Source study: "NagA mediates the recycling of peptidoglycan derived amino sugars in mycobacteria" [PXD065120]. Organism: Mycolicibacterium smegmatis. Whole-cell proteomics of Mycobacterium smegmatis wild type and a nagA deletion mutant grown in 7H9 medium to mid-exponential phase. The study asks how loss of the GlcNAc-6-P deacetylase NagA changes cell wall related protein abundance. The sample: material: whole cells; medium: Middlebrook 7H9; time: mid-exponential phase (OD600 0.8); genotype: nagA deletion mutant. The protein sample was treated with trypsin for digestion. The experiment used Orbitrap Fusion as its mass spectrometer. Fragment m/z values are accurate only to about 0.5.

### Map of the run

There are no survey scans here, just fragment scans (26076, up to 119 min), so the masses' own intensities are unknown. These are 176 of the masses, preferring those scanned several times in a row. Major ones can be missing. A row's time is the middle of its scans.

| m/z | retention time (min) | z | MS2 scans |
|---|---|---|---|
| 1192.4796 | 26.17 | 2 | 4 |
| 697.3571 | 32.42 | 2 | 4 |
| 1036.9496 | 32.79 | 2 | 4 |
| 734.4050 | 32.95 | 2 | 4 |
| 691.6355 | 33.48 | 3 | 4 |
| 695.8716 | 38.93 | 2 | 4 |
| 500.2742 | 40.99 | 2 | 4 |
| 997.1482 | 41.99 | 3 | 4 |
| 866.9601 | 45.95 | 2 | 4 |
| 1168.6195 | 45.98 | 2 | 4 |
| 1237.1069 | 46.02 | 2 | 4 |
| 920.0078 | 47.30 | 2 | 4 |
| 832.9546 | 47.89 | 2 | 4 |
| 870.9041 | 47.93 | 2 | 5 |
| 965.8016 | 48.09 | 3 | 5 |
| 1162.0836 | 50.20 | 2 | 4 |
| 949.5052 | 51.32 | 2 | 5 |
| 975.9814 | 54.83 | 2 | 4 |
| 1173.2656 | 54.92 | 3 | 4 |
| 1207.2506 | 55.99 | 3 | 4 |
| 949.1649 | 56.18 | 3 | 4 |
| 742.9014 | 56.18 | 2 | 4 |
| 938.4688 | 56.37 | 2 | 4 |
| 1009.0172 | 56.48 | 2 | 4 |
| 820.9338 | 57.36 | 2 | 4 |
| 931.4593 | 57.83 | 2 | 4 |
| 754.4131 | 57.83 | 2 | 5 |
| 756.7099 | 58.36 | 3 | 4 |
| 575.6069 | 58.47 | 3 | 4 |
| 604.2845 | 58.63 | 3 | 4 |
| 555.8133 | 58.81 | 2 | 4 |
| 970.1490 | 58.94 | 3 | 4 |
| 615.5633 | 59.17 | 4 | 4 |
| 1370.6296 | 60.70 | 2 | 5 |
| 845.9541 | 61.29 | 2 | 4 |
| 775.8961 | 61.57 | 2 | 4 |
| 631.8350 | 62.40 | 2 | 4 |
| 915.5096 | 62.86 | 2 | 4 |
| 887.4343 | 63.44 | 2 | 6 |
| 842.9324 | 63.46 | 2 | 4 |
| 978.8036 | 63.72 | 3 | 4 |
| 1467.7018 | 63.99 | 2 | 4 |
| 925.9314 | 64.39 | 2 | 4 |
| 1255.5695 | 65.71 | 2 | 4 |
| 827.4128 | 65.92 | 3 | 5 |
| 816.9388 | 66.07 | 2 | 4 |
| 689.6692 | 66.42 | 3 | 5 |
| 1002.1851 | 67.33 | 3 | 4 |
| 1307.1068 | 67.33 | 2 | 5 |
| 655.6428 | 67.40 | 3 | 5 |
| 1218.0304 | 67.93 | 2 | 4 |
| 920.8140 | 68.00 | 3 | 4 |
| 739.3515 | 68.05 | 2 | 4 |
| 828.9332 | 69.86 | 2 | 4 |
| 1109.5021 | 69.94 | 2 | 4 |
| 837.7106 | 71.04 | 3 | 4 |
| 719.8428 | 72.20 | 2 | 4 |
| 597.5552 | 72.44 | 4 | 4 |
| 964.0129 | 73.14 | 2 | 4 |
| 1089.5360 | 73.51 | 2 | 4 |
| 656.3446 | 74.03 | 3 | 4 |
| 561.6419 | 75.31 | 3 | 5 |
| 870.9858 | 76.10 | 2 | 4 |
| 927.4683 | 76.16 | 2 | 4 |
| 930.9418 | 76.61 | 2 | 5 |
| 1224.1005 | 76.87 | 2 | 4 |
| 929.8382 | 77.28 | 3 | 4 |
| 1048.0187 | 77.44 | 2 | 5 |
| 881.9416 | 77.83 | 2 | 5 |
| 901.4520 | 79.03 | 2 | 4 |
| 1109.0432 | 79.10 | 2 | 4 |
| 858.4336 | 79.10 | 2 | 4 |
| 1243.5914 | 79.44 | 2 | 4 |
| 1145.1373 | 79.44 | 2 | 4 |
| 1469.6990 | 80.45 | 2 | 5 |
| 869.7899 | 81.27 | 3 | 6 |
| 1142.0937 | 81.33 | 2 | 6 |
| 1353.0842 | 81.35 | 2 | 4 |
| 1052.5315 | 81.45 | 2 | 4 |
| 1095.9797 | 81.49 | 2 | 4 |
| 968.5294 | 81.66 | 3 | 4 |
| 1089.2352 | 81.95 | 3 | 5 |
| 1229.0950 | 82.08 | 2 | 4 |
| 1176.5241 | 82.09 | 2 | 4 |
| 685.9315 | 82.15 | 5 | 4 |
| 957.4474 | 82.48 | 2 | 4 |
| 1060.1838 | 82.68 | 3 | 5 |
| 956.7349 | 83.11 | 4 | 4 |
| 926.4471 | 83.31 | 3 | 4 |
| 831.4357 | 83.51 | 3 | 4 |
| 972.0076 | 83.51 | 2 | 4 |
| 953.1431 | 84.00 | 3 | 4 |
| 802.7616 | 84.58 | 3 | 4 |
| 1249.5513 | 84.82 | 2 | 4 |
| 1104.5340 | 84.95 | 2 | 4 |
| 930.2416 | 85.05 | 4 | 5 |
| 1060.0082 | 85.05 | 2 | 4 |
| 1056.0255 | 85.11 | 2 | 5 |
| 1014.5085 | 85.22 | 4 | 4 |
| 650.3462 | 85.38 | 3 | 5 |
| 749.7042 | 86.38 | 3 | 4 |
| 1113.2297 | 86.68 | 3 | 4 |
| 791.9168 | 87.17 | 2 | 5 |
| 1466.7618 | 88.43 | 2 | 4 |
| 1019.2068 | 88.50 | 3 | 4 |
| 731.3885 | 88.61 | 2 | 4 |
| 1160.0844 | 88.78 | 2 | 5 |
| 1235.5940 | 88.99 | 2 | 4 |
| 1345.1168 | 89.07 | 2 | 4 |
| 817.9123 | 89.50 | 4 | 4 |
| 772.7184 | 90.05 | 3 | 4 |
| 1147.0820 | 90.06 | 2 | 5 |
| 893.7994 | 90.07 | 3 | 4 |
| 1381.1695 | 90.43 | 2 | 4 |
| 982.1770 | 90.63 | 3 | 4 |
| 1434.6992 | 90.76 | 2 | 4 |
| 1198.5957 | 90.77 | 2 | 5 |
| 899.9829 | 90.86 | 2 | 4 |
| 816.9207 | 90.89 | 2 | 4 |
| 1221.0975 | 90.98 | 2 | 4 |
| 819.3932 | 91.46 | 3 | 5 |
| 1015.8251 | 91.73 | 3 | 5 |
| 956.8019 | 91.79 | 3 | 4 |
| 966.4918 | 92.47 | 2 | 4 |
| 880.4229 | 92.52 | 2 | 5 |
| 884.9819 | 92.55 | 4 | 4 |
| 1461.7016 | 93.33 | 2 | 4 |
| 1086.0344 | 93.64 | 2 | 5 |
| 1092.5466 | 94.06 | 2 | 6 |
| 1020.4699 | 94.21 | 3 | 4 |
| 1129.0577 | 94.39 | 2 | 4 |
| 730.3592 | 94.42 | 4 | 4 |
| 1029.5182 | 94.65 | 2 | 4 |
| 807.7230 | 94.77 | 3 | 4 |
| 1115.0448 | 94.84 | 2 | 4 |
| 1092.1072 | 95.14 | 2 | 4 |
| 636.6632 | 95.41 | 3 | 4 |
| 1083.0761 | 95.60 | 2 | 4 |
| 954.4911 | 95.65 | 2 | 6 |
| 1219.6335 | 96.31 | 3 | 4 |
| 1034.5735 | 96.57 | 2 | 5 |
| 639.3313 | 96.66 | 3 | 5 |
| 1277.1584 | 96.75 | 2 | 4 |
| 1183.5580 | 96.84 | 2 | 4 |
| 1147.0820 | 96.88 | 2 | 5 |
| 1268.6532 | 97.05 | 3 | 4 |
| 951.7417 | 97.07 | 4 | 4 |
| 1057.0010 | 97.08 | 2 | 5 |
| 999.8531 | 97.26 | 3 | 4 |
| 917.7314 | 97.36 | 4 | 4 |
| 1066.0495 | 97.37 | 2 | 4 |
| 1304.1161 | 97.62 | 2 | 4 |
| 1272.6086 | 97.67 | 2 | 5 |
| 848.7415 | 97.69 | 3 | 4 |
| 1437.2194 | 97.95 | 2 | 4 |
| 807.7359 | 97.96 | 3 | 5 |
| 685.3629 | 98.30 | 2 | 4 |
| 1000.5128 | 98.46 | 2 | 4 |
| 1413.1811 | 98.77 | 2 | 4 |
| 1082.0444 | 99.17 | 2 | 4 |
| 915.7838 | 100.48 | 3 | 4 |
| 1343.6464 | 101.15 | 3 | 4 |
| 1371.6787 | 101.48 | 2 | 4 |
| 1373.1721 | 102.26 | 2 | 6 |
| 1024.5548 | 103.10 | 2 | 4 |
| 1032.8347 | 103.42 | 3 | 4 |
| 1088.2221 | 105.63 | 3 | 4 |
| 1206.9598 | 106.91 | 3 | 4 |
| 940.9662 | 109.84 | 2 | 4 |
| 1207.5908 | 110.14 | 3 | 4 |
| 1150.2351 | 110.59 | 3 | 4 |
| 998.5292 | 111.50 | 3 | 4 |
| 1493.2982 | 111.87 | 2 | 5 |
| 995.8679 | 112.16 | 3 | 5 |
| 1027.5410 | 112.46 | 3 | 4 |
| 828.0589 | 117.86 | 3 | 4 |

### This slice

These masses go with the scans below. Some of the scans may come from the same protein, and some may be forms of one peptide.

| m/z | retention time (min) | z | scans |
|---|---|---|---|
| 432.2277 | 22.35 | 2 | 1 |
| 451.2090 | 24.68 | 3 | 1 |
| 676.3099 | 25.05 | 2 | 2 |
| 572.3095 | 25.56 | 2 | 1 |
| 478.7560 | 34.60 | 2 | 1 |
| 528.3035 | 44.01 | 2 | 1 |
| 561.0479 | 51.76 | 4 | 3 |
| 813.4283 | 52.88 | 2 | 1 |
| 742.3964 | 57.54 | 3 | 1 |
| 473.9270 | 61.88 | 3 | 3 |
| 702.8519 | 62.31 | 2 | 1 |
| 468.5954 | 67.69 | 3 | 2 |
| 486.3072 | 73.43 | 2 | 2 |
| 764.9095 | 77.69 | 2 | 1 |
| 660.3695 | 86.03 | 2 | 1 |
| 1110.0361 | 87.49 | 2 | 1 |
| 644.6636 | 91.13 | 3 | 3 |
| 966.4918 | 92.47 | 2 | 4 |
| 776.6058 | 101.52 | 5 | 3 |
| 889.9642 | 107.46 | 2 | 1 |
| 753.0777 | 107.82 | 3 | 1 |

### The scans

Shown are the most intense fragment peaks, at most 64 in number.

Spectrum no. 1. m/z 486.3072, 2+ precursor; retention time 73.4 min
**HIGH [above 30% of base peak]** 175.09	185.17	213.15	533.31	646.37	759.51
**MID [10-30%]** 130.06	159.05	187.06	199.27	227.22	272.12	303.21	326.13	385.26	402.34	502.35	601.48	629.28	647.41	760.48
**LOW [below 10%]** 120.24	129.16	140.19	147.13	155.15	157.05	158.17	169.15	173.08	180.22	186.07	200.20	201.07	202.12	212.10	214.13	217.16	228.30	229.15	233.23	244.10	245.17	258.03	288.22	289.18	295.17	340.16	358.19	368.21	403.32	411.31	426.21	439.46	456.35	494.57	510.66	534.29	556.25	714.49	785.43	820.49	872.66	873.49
Peak assignments:
mz,ion
759.51,y6
646.37,y5
185.17,a2
213.15,b2
533.31,y4
175.09,y1
402.34,y3
760.48,y6 isotope
647.41,y5 isotope
272.12,y2-NH3
385.26,y3-NH3
629.28,y5-NH3
326.13,b3
534.29,y4 isotope
289.18,y2
872.66,y7
157.05,y1-H2O
439.46,b4
411.31,a4
403.32,y3 isotope
873.49,y7 isotope
First choice: VLILMLNR
Probability: 99%
Protein: Long-chain-fatty-acid--CoA ligase FadD13 (MSMEI_0128, I7G2I8)

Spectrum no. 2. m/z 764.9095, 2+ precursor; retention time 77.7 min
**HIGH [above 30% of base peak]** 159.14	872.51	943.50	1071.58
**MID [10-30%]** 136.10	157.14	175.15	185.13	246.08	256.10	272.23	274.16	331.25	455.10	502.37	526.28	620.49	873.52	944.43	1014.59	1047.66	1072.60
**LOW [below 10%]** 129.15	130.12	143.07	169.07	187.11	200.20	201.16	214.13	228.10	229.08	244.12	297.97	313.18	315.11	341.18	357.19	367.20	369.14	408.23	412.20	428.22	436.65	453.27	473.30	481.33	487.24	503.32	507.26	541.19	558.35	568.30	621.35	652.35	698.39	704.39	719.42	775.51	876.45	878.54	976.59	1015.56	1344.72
Peak assignments:
mz,ion
872.51,y8
1071.58,y11
943.50,y9
159.14,immonium W
873.52,y8 isotope
175.15,y1
1014.59,y10
157.14,a2 or y1-H2O
502.37,y4
185.13,b2
1072.60,y11 isotope
272.23,b3
944.43,y9 isotope
620.49,y12-H2O^2+
436.65,y8^2+
244.12,a3
1015.56,y10 isotope
1344.72,y13
558.35,a6
568.30,b6-H2O
487.24,a5
775.51,y7
503.32,y4 isotope
704.39,y6
First choice: ALSWGAAPASDTLLR
Probability: 99%
Protein: Long-chain-fatty-acid--CoA ligase FadD13 (MSMEI_0128, I7G2I8)

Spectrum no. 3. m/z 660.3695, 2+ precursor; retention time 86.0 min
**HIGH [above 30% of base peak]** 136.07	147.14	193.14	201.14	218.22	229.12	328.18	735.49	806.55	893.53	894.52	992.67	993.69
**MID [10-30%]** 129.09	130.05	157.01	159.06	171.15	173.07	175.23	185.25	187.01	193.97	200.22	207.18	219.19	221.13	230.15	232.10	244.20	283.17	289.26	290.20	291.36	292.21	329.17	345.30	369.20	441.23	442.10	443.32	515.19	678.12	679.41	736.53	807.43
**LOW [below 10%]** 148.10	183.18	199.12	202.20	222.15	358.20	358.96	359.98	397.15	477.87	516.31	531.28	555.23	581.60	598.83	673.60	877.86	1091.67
Peak assignments:
mz,ion
201.14,a2
229.12,b2
893.53,y9
136.07,immonium Y
992.67,y10
328.18,b3
993.69,y10 isotope
894.52,y9 isotope
735.49,y7
806.55,y8
515.19,y5
175.23,y1
736.53,y7 isotope
232.10,y2
807.43,y8 isotope
345.30,y3
516.31,y5 isotope
1091.67,y11
First choice: DLVVSAGYAVLGR
Probability: 99%
Protein: ABC-type molybdenum transport system, ATPase component (MSMEG_1046, A0QRA5)

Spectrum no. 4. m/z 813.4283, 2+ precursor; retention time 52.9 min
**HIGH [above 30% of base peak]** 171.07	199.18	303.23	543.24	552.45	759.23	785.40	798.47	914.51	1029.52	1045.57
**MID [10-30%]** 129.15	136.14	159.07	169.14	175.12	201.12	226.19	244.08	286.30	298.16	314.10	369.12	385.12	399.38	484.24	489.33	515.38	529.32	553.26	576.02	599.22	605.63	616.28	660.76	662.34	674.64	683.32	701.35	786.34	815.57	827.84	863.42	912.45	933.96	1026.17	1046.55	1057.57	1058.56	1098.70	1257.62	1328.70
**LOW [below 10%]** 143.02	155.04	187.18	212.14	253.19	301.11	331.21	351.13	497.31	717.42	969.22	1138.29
Peak assignments:
mz,ion
785.40,y9
199.18,b2
171.07,a2
914.51,y10
1029.52,y11
175.12,y1
1257.62,y13
298.16,b3
786.34,y9 isotope
515.38,y11^2+
484.24,b5
1328.70,y14
369.12,b4
489.33,y5
First choice: VVVADLDEPGAAATAAR
Probability: 99%
Protein: Short-chain dehydrogenase/reductase SDR (MSMEI_1718, I7F9D7)

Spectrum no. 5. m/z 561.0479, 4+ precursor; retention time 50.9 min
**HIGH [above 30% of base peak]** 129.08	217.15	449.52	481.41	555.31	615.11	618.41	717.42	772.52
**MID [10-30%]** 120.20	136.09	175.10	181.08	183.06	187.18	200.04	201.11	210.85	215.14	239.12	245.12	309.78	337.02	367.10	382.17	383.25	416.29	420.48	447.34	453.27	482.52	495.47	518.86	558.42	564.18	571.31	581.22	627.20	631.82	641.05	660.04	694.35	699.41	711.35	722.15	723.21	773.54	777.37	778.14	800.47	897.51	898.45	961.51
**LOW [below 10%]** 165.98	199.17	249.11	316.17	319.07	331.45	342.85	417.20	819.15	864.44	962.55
Peak assignments:
mz,ion
481.41,y8^2+
717.42,y6
618.41,y5
175.10,y1
558.42,b10-H2O^2+
581.22,b5
309.78,y5^2+
961.51,y8
518.86,b9^2+
641.05,b11^2+
694.35,b6
564.18,b5-NH3
660.04,y11^2+
183.06,b2-NH3
416.29,y3
200.04,b2
699.41,y6-H2O
120.20,immonium F
962.55,y8 isotope
864.44,y7
First choice: AQHEDLKTLPFPM(ox)VSDLKR
Probability: 99%
Protein: Alkyl hydroperoxide reductase C (MSMEG_4891, A0R1V9)

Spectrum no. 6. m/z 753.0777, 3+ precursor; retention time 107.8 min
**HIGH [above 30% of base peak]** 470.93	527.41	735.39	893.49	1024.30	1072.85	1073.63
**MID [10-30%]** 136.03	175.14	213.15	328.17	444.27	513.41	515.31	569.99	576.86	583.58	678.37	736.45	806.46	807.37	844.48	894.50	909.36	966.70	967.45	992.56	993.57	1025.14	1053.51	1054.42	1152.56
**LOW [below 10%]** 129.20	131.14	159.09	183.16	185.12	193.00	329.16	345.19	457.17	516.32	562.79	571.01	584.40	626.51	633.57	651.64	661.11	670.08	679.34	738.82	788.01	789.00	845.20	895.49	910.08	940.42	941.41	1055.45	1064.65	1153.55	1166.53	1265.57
Against scan 3, the neutral mass is about 937.49 Da heavier. The peaks in common include that scan's y1, y3, y5, y7, y8, y9 and y10. Moved by the same mass: scan 3's b2 to 1166.53 (b10 here), b3 to 1265.57 (b11 here).
Peak assignments:
mz,ion
1072.85,y20^2+
1024.30,y19^2+
735.39,y7
893.49,y9
527.41,b9^2+
515.31,y5
966.70,y18^2+
894.50,y9 isotope
736.45,y7 isotope
992.56,y10
806.46,y8
1053.51,b9
678.37,y6
909.36,y17^2+
444.27,y4
328.17,y3-NH3
993.57,y10 isotope
844.48,y16^2+
136.03,immonium Y
1054.42,b9 isotope
175.14,y1
516.32,y5 isotope
788.01,y15^2+
633.57,b11^2+
345.19,y3
1265.57,b11
183.16,a2
1166.53,b10
679.34,y6 isotope
First choice: IPDDEIVRDLVVSAGYAVLGR
Probability: 99%
Protein: ABC-type molybdenum transport system, ATPase component (MSMEG_1046, A0QRA5)

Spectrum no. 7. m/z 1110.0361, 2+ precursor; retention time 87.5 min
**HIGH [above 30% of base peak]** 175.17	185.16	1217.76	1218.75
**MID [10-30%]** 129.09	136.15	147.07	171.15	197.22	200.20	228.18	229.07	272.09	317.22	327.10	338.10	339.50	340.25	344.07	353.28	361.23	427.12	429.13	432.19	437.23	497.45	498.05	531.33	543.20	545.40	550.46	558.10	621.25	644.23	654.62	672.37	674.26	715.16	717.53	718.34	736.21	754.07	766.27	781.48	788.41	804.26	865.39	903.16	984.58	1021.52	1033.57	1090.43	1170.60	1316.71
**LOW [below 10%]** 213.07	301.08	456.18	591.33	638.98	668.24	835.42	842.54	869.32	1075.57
Peak assignments:
mz,ion
1217.76,y11
175.17,y1
1218.75,y11 isotope
171.15,a2
788.41,b7
903.16,b8
1021.52,y9
429.13,b4
736.21,y6
437.23,y3
338.10,y2
136.15,immonium Y
1316.71,y12
550.46,y4
543.20,b5
674.26,b6
835.42,y7
First choice: VVDDNMNDVPVGEVGEIVYR
Probability: 99%
Protein: Long-chain-fatty-acid--CoA ligase FadD13 (MSMEI_0128, I7G2I8)

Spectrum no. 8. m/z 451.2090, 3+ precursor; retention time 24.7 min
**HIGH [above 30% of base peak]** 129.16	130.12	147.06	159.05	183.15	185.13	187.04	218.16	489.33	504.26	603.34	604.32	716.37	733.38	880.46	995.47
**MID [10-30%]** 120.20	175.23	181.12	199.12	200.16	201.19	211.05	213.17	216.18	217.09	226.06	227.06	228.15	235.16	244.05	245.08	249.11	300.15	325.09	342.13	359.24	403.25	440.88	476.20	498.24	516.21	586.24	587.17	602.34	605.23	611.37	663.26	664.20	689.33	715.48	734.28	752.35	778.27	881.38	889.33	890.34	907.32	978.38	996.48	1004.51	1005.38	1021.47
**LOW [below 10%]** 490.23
Peak assignments:
mz,ion
218.16,y2
129.16,y1-H2O
147.06,y1
603.34,b10^2+
995.47,y8
733.38,y6
489.33,y4
880.46,y7
120.20,immonium F
200.16,a2 or y2-H2O
996.48,y8 isotope
228.15,b2
440.88,y7^2+
734.28,y6 isotope
498.24,y8^2+
881.38,y7 isotope
490.23,y4 isotope
First choice: LNEDFEDRDAK
Probability: 99%
Protein: Alkyl hydroperoxide reductase C (MSMEG_4891, A0R1V9)

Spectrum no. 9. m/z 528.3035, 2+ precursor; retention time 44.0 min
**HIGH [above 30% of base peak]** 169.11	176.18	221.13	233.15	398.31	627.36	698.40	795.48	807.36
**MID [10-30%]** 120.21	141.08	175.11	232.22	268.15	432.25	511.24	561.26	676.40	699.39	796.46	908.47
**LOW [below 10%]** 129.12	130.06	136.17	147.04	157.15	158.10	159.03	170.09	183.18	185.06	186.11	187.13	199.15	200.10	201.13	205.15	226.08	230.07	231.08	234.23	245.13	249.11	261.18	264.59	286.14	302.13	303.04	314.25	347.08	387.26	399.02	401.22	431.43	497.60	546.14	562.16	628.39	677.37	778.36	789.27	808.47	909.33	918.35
Peak assignments:
mz,ion
795.48,y7
233.15,a2
698.40,y6
398.31,y7^2+
627.36,y5
175.11,y1
120.21,immonium F
796.46,y7 isotope
511.24,y4-NH3
699.39,y6 isotope
261.18,b2
157.15,y1-H2O
286.14,y2-NH3
778.36,y7-NH3
314.25,y5^2+
628.39,y5 isotope
401.22,a4
First choice: LFPAVPQQR
Probability: 99%
Protein: Homoserine kinase (thrB, A0R219)

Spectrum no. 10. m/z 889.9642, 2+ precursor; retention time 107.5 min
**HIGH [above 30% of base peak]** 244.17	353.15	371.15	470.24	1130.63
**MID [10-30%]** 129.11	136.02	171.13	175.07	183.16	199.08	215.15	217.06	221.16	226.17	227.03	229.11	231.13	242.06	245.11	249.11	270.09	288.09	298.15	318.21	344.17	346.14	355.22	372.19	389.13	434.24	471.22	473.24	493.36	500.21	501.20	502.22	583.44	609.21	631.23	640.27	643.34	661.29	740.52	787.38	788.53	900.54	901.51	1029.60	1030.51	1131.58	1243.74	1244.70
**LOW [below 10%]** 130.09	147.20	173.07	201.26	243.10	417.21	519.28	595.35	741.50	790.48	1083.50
Peak assignments:
mz,ion
244.17,y2
470.24,y4
371.15,b4-H2O
1130.63,y10
199.08,b2-H2O
1131.58,y10 isotope
640.27,y6
471.22,y4 isotope
1243.74,y11
787.38,y7
389.13,b4
1244.70,y11 isotope
270.09,b3-H2O
288.09,b3
226.17,y2-H2O
129.11,y1-H2O
1029.60,y9
355.22,y3-H2O
900.54,y8
583.44,y5
217.06,b2
631.23,b6-H2O
788.53,y7 isotope
1030.51,y9 isotope
147.20,y1
First choice: ESATFLTELFGLPEPK
Probability: 99%
Protein: Glyoxalase/bleomycin resistance protein/dioxygenase (MSMEG_4973, A0R236)

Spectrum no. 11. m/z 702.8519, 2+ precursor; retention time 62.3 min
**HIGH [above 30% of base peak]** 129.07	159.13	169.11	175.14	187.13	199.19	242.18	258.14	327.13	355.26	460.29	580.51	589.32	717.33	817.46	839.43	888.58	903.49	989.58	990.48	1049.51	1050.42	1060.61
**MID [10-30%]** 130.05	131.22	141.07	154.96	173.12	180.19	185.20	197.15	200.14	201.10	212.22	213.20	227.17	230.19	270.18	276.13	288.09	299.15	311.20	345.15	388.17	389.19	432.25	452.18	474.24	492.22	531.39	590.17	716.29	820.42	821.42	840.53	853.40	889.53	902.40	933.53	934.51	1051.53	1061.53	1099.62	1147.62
Peak assignments:
mz,ion
989.58,y9
817.46,y7
175.14,y1
159.13,a2
1060.61,y10
888.58,y8
187.13,b2
327.13,b4-H2O
589.32,y5
169.11,b2-H2O
258.14,b3
990.48,y9 isotope
460.29,y4
345.15,b4
389.19,y3
590.17,y5 isotope
1147.62,y11
889.53,y8 isotope
276.13,y2
1061.53,y10 isotope
230.19,a3
388.17,a5
First choice: ADASATADIEALTR
Probability: 99%
Protein: Short-chain dehydrogenase/reductase SDR (MSMEI_1718, I7F9D7)

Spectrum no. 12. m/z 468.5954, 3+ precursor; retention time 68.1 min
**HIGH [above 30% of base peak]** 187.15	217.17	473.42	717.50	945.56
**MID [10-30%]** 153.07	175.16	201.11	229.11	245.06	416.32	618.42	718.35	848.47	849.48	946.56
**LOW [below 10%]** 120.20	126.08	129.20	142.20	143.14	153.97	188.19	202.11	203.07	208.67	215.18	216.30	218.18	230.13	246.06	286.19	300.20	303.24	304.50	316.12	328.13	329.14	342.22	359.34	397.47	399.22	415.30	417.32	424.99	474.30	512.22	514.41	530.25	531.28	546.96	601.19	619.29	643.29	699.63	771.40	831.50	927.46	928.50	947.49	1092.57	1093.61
Compared with scan 5, this peptide measures about 837.40 Da lighter. Recurring here: scan 5's y1, y3, y5 and y6.
Peak assignments:
mz,ion
187.15,a2
473.42,y8^2+
945.56,y8
717.50,y6
946.56,y8 isotope
848.47,y7
618.42,y5
416.32,y3
175.16,y1
718.35,y6 isotope
849.48,y7 isotope
215.18,b2
619.29,y5 isotope
424.99,y7^2+
208.67,y3^2+
531.28,y4
120.20,immonium F
303.24,y2
928.50,y8-NH3
546.96,y9^2+
417.32,y3 isotope
359.34,y6^2+
1092.57,y9
514.41,y4-NH3
1093.61,y9 isotope
First choice: TLPFPMVSDLKR
Probability: 99%
Protein: Alkyl hydroperoxide reductase C (MSMEG_4891, A0R1V9)

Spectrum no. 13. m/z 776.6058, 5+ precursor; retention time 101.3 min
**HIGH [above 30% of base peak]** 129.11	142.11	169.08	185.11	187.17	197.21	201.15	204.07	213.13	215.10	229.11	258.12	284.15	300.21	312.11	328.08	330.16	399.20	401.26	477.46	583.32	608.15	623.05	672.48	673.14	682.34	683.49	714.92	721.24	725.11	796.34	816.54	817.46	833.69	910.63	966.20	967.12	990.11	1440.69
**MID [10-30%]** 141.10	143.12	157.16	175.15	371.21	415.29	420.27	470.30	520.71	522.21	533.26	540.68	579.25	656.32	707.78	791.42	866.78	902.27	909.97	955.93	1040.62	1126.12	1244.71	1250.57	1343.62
Peak assignments:
mz,ion
330.16,b3
312.11,b3-H2O
187.17,a2
966.20,y27^3+
833.69,y23^3+
683.49,y19^3+
816.54,y8
129.11,y1-H2O
215.10,b2
204.07,y2
990.11,y28^3+
1440.69,y14
623.05,y12^2+
477.46,y9^2+
415.29,a4
420.27,y4
1343.62,y13
955.93,y18^2+
866.78,y24^3+
1040.62,y10
1244.71,y12
540.68,b11^2+
520.71,y10^2+
533.26,y5
First choice: LTDLAADPDAPAMVLVTHHVEEIPVGFSHGLILSEGK
Probability: 98%
Protein: ABC-type molybdenum transport system, ATPase component (MSMEG_1046, A0QRA5)

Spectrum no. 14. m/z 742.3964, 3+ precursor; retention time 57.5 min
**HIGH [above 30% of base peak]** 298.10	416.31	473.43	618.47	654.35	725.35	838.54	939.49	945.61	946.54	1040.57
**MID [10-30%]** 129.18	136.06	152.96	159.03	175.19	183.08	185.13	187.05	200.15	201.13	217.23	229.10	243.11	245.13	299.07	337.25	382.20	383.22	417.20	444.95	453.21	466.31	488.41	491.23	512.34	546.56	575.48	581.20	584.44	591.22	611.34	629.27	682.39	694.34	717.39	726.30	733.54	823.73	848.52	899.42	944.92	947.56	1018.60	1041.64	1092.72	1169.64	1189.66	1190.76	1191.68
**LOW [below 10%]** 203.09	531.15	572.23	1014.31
Compared with scan 5, the neutral mass is about 16.00 Da lighter. Recurring here: that scan's b2, b5, b6, y1, y3, y5 and y6. Shifted by that mass, divided by the ion's charge: scan 5's y7 to 848.52, y8 to 945.61, y8^2+ to 473.43.
Peak assignments:
mz,ion
945.61,y8
473.43,y8^2+
946.54,y8 isotope
618.47,y5
416.31,y3
1189.66,y10
175.19,y1
717.39,y6
1190.76,y10 isotope
337.25,b3
581.20,b5
848.52,y7
694.34,b6
944.92,y16^2+
466.31,b4
417.20,y3 isotope
1092.72,y9
1018.60,b9-H2O
183.08,b2-NH3
200.15,b2
First choice: AQHEDLKTLPFPMVSDLKR
Probability: 99%
Protein: Alkyl hydroperoxide reductase C (MSMEG_4891, A0R1V9)

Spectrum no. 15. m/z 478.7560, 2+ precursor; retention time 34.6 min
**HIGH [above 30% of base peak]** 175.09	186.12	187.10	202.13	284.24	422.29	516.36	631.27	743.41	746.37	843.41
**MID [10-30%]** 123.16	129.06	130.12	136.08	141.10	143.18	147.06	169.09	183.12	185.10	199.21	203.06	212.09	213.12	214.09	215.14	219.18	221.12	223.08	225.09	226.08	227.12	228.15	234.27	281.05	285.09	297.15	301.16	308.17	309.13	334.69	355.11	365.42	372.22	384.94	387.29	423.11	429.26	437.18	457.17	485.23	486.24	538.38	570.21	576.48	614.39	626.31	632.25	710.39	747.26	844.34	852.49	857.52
Peak assignments:
mz,ion
746.37,y6
422.29,y7^2+
843.41,y7
175.09,y1
631.27,y5
516.36,y4
387.29,y3
747.26,y6 isotope
632.25,y5 isotope
183.12,a2
844.34,y7 isotope
308.17,b3-H2O
570.21,b5
First choice: IPDDEIVR
Probability: 99%
Protein: ABC-type molybdenum transport system, ATPase component (MSMEG_1046, A0QRA5)

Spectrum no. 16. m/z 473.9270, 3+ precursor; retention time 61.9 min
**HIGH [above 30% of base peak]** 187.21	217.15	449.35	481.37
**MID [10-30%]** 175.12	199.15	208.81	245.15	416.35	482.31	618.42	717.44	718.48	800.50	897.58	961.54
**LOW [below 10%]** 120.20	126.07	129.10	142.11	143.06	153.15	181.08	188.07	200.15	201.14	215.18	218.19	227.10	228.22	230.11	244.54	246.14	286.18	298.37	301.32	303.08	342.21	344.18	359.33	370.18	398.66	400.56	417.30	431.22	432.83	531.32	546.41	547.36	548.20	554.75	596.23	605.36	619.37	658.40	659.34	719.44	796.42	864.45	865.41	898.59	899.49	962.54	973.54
Compared with scan 12, the neutral mass is about 15.99 Da heavier. Recurring here: that scan's b2, y1, y3, y3^2+, y4, y5, y6 and y6^2+. Moved by the same mass, divided by the ion's charge: scan 12's y7 to 864.45, y7^2+ to 432.83, y8 to 961.54, y8^2+ to 481.37, y9^2+ to 554.75.
Peak assignments:
mz,ion
187.21,a2
481.37,y8^2+
717.44,y6
175.12,y1
618.42,y5
416.35,y3
208.81,y3^2+
961.54,y8
215.18,b2
864.45,y7
619.37,y5 isotope
531.32,y4
432.83,y7^2+
865.41,y7 isotope
554.75,y9^2+
417.30,y3 isotope
962.54,y8 isotope
120.20,immonium F
359.33,y6^2+
286.18,y2-NH3
First choice: TLPFPM(ox)VSDLKR
Probability: 99%
Protein: Alkyl hydroperoxide reductase C (MSMEG_4891, A0R1V9)

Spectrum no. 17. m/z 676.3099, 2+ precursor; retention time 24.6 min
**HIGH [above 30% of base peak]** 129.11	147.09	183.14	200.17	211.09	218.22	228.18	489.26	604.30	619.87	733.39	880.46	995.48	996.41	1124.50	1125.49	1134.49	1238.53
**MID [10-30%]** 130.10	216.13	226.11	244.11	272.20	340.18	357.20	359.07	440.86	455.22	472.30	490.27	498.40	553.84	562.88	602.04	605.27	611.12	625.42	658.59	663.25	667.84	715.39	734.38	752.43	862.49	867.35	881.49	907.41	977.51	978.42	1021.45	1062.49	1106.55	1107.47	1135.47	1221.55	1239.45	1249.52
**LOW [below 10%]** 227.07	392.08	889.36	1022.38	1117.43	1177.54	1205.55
The same neutral mass as scan 8, in a different charge state and at about the same time. The peaks in common include that scan's y1, y2, y4, y6, y7, y7^2+, y8 and y8^2+.
Peak assignments:
mz,ion
218.22,y2
995.48,y8
880.46,y7
228.18,b2
1124.50,y9
619.87,y10^2+
733.39,y6
489.26,y4
1134.49,b9
604.30,y5
129.11,y1-H2O
211.09,b2-NH3
996.41,y8 isotope
147.09,y1
1238.53,y10
200.17,a2
1125.49,y9 isotope
881.49,y7 isotope
440.86,y7^2+
357.20,b3
340.18,b3-NH3
562.88,y9^2+
1135.47,b9 isotope
715.39,y6-H2O
472.30,b4 or y4-NH3
734.38,y6 isotope
498.40,y8^2+
605.27,y5 isotope
1221.55,y10-NH3
1239.45,y10 isotope
455.22,b4-NH3
490.27,y4 isotope
1205.55,b10
1177.54,a10
1117.43,b9-NH3
First choice: LNEDFEDRDAK
Probability: 99%
Protein: Alkyl hydroperoxide reductase C (MSMEG_4891, A0R1V9)

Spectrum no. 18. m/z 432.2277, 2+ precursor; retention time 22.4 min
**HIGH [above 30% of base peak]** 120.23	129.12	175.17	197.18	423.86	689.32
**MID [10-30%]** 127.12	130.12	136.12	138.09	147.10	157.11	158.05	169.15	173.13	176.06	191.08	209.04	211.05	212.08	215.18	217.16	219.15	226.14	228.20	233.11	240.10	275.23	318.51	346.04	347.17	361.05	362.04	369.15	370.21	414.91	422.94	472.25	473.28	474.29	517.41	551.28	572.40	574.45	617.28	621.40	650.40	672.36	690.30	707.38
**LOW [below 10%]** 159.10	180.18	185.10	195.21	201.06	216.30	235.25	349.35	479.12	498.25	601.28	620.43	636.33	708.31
Peak assignments:
mz,ion
175.17,y1
129.12,a1
120.23,immonium F
197.18,b2-NH3
689.32,b7
707.38,y7
157.11,y1-H2O
690.30,b7 isotope
370.21,b4
672.36,b7-NH3
551.28,y5
574.45,b6
650.40,y6
517.41,b5
708.31,y7 isotope
First choice: RGVGFGDR
Probability: 99%
Protein: Long-chain-fatty-acid--CoA ligase FadD13 (MSMEI_0128, I7G2I8)

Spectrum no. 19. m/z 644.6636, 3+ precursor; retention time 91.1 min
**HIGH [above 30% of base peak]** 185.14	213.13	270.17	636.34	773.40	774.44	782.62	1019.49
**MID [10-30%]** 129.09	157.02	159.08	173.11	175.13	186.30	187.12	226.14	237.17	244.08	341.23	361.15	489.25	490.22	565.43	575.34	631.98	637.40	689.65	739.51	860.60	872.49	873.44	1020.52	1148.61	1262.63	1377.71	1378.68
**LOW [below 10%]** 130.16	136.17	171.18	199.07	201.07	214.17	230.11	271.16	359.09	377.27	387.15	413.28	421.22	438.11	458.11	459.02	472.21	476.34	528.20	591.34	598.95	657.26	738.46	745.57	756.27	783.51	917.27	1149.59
Peak assignments:
mz,ion
185.14,a2
773.40,y5
636.34,y4
213.13,b2
270.17,b3
782.62,y12^2+
774.44,y5 isotope
1019.49,y7
872.49,y6
689.65,y10^2+
159.08,immonium W
489.25,y3
631.98,y9^2+
175.13,y1
860.60,y14^2+
1377.71,y10
637.40,y4 isotope
341.23,a4
1262.63,y9
1020.52,y7 isotope
1378.68,y10 isotope
1148.61,y8
361.15,y2
873.44,y6 isotope
917.27,y15^2+
387.15,y5^2+
1149.59,y8 isotope
472.21,y3-NH3
First choice: VLGVSVDNEFVHFQWR
Probability: 99%
Protein: Alkyl hydroperoxide reductase C (MSMEG_4891, A0R1V9)

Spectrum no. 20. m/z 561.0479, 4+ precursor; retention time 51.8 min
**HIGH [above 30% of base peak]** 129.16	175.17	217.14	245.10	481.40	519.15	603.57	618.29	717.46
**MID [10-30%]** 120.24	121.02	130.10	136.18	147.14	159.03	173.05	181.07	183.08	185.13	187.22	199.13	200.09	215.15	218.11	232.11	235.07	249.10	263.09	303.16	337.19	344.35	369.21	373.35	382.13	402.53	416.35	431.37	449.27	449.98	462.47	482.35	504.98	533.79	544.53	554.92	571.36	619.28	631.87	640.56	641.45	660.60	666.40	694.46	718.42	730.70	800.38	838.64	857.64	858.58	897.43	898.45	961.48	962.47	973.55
Same precursor as scan 5. Shared peaks include scan 5's b6, b9^2+, y1, y3, y5, y6, y8 and y8^2+.
Peak assignments:
mz,ion
481.40,y8^2+
618.29,y5
717.46,y6
175.17,y1
519.15,b9^2+
603.57,y10^2+
961.48,y8
449.27,b4-NH3
183.08,b2-NH3
694.46,b6
619.28,y5 isotope
554.92,y9^2+
120.24,immonium F
462.47,b8^2+
416.35,y3
200.09,b2
718.42,y6 isotope
337.19,b3
962.47,y8 isotope
303.16,y2
First choice: AQHEDLKTLPFPM(ox)VSDLKR
Probability: 99%
Protein: Alkyl hydroperoxide reductase C (MSMEG_4891, A0R1V9)

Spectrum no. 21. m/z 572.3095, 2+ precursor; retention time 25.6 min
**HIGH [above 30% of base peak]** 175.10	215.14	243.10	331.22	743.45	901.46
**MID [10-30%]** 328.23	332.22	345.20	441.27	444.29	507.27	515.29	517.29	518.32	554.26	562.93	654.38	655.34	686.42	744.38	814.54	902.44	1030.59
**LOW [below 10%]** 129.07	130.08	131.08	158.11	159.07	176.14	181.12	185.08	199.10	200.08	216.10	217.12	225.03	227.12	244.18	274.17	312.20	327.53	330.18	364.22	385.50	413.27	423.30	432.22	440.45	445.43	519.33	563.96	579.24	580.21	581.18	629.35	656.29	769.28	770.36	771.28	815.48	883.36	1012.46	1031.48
Peak assignments:
mz,ion
901.46,y10
743.45,y8
215.14,a2
243.10,b2
175.10,y1
902.44,y10 isotope
814.54,y9
1030.59,y11
345.20,y3
686.42,y7
744.38,y8 isotope
515.29,y5 or b6
444.29,y4
328.23,y3-NH3
312.20,b3-H2O
274.17,y2
158.11,y1-NH3
330.18,b3
1031.48,y11 isotope
815.48,y9 isotope
445.43,y4 isotope
1012.46,y11-H2O
225.03,b2-H2O
First choice: IESAGGNAVAVR
Probability: 99%
Protein: Short-chain dehydrogenase/reductase SDR (MSMEI_1718, I7F9D7)

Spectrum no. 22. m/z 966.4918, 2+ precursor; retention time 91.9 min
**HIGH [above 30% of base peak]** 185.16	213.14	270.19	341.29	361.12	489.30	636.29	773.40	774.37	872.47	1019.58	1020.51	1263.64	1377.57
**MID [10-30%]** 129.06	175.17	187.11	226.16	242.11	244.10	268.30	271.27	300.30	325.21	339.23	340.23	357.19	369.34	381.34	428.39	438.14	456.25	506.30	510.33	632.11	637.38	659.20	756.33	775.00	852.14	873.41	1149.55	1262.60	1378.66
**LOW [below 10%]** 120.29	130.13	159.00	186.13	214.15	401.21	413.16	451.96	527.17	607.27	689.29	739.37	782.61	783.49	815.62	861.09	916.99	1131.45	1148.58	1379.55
The same neutral mass as scan 19, at another charge. Recurring here: that scan's y7, y8, y9, y9^2+, y10, y10^2+, y12^2+ and y15^2+.
Peak assignments:
mz,ion
270.19,b3
773.40,y5
185.16,a2
213.14,b2
636.29,y4
774.37,y5 isotope
1019.58,y7
872.47,y6
1020.51,y7 isotope
341.29,a4
361.12,y2
489.30,y3
1377.57,y10
637.38,y4 isotope
1378.66,y10 isotope
175.17,y1
456.25,b5
1262.60,y9
873.41,y6 isotope
632.11,y9^2+
369.34,b4
428.39,a5
242.11,a3
756.33,y5-NH3
916.99,y15^2+
159.00,immonium W
689.29,y10^2+
1148.58,y8
527.17,a6
1131.45,y8-NH3
782.61,y12^2+
First choice: VLGVSVDNEFVHFQWR
Probability: 99%
Protein: Alkyl hydroperoxide reductase C (MSMEG_4891, A0R1V9)

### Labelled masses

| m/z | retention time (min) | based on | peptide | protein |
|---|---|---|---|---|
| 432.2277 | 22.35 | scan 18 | RGVGFGDR | Long-chain-fatty-acid--CoA ligase FadD13 (I7G2I8) |
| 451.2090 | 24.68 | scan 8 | LNEDFEDRDAK | MSMEG_4891 |
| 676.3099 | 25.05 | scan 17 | LNEDFEDRDAK | MSMEG_4891 |
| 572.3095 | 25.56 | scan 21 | IESAGGNAVAVR | Short-chain dehydrogenase/reductase SDR (I7F9D7) |
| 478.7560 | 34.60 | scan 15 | IPDDEIVR | ABC-type molybdenum transport system, ATPase component (A0QRA5) |
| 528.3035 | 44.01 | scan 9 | LFPAVPQQR | thrB |
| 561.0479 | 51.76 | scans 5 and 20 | AQHEDLKTLPFPM(ox)VSDLKR | MSMEG_4891 |
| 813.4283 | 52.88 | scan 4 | VVVADLDEPGAAATAAR | Short-chain dehydrogenase/reductase SDR (I7F9D7) |
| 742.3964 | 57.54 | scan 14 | AQHEDLKTLPFPMVSDLKR | MSMEG_4891 |
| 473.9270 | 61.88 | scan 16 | TLPFPM(ox)VSDLKR | MSMEG_4891 |
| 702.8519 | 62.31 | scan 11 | ADASATADIEALTR | Short-chain dehydrogenase/reductase SDR (I7F9D7) |
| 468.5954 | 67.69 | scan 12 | TLPFPMVSDLKR | MSMEG_4891 |
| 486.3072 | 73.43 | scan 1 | VLILMLNR | Long-chain-fatty-acid--CoA ligase FadD13 (I7G2I8) |
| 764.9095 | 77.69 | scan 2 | ALSWGAAPASDTLLR | Long-chain-fatty-acid--CoA ligase FadD13 (I7G2I8) |
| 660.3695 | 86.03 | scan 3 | DLVVSAGYAVLGR | ABC-type molybdenum transport system, ATPase component (A0QRA5) |
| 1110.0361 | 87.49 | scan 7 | VVDDNMNDVPVGEVGEIVYR | Long-chain-fatty-acid--CoA ligase FadD13 (I7G2I8) |
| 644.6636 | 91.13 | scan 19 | VLGVSVDNEFVHFQWR | MSMEG_4891 |
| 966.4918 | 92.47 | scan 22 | VLGVSVDNEFVHFQWR | MSMEG_4891 |
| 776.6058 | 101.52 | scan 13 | LTDLAADPDAPAMVLVTHHVEEIPVGFSHGLILSEGK | ABC-type molybdenum transport system, ATPase component (A0QRA5) |
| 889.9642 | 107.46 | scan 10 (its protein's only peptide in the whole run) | ESATFLTELFGLPEPK | Glyoxalase/bleomycin resistance protein/dioxygenase (A0R236) (rests on one peptide) |
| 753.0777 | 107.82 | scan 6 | IPDDEIVRDLVVSAGYAVLGR | ABC-type molybdenum transport system, ATPase component (A0QRA5) |

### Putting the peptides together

- Scans 1, 2, 7 and 18: 4 peptides of Long-chain-fatty-acid--CoA ligase FadD13 (MSMEI_0128, I7G2I8). These scans cover residues 71-86, 304-318 and 368-387 of its 553 residues.
- Scans 3, 6, 13 and 15: 4 peptides of ABC-type molybdenum transport system, ATPase component (MSMEG_1046, A0QRA5). These scans cover residues 102-122 and 197-233 of its 282 residues.
- Scans 4, 11 and 21: 3 peptides of Short-chain dehydrogenase/reductase SDR (MSMEI_1718, I7F9D7). These scans cover residues 32-74 of its 271 residues.
- Scans 5, 8, 12, 14, 16, 17, 19, 20 and 22: 4 peptides of Alkyl hydroperoxide reductase C (MSMEG_4891, A0R1V9). These scans cover residues 71-116 of its 195 residues.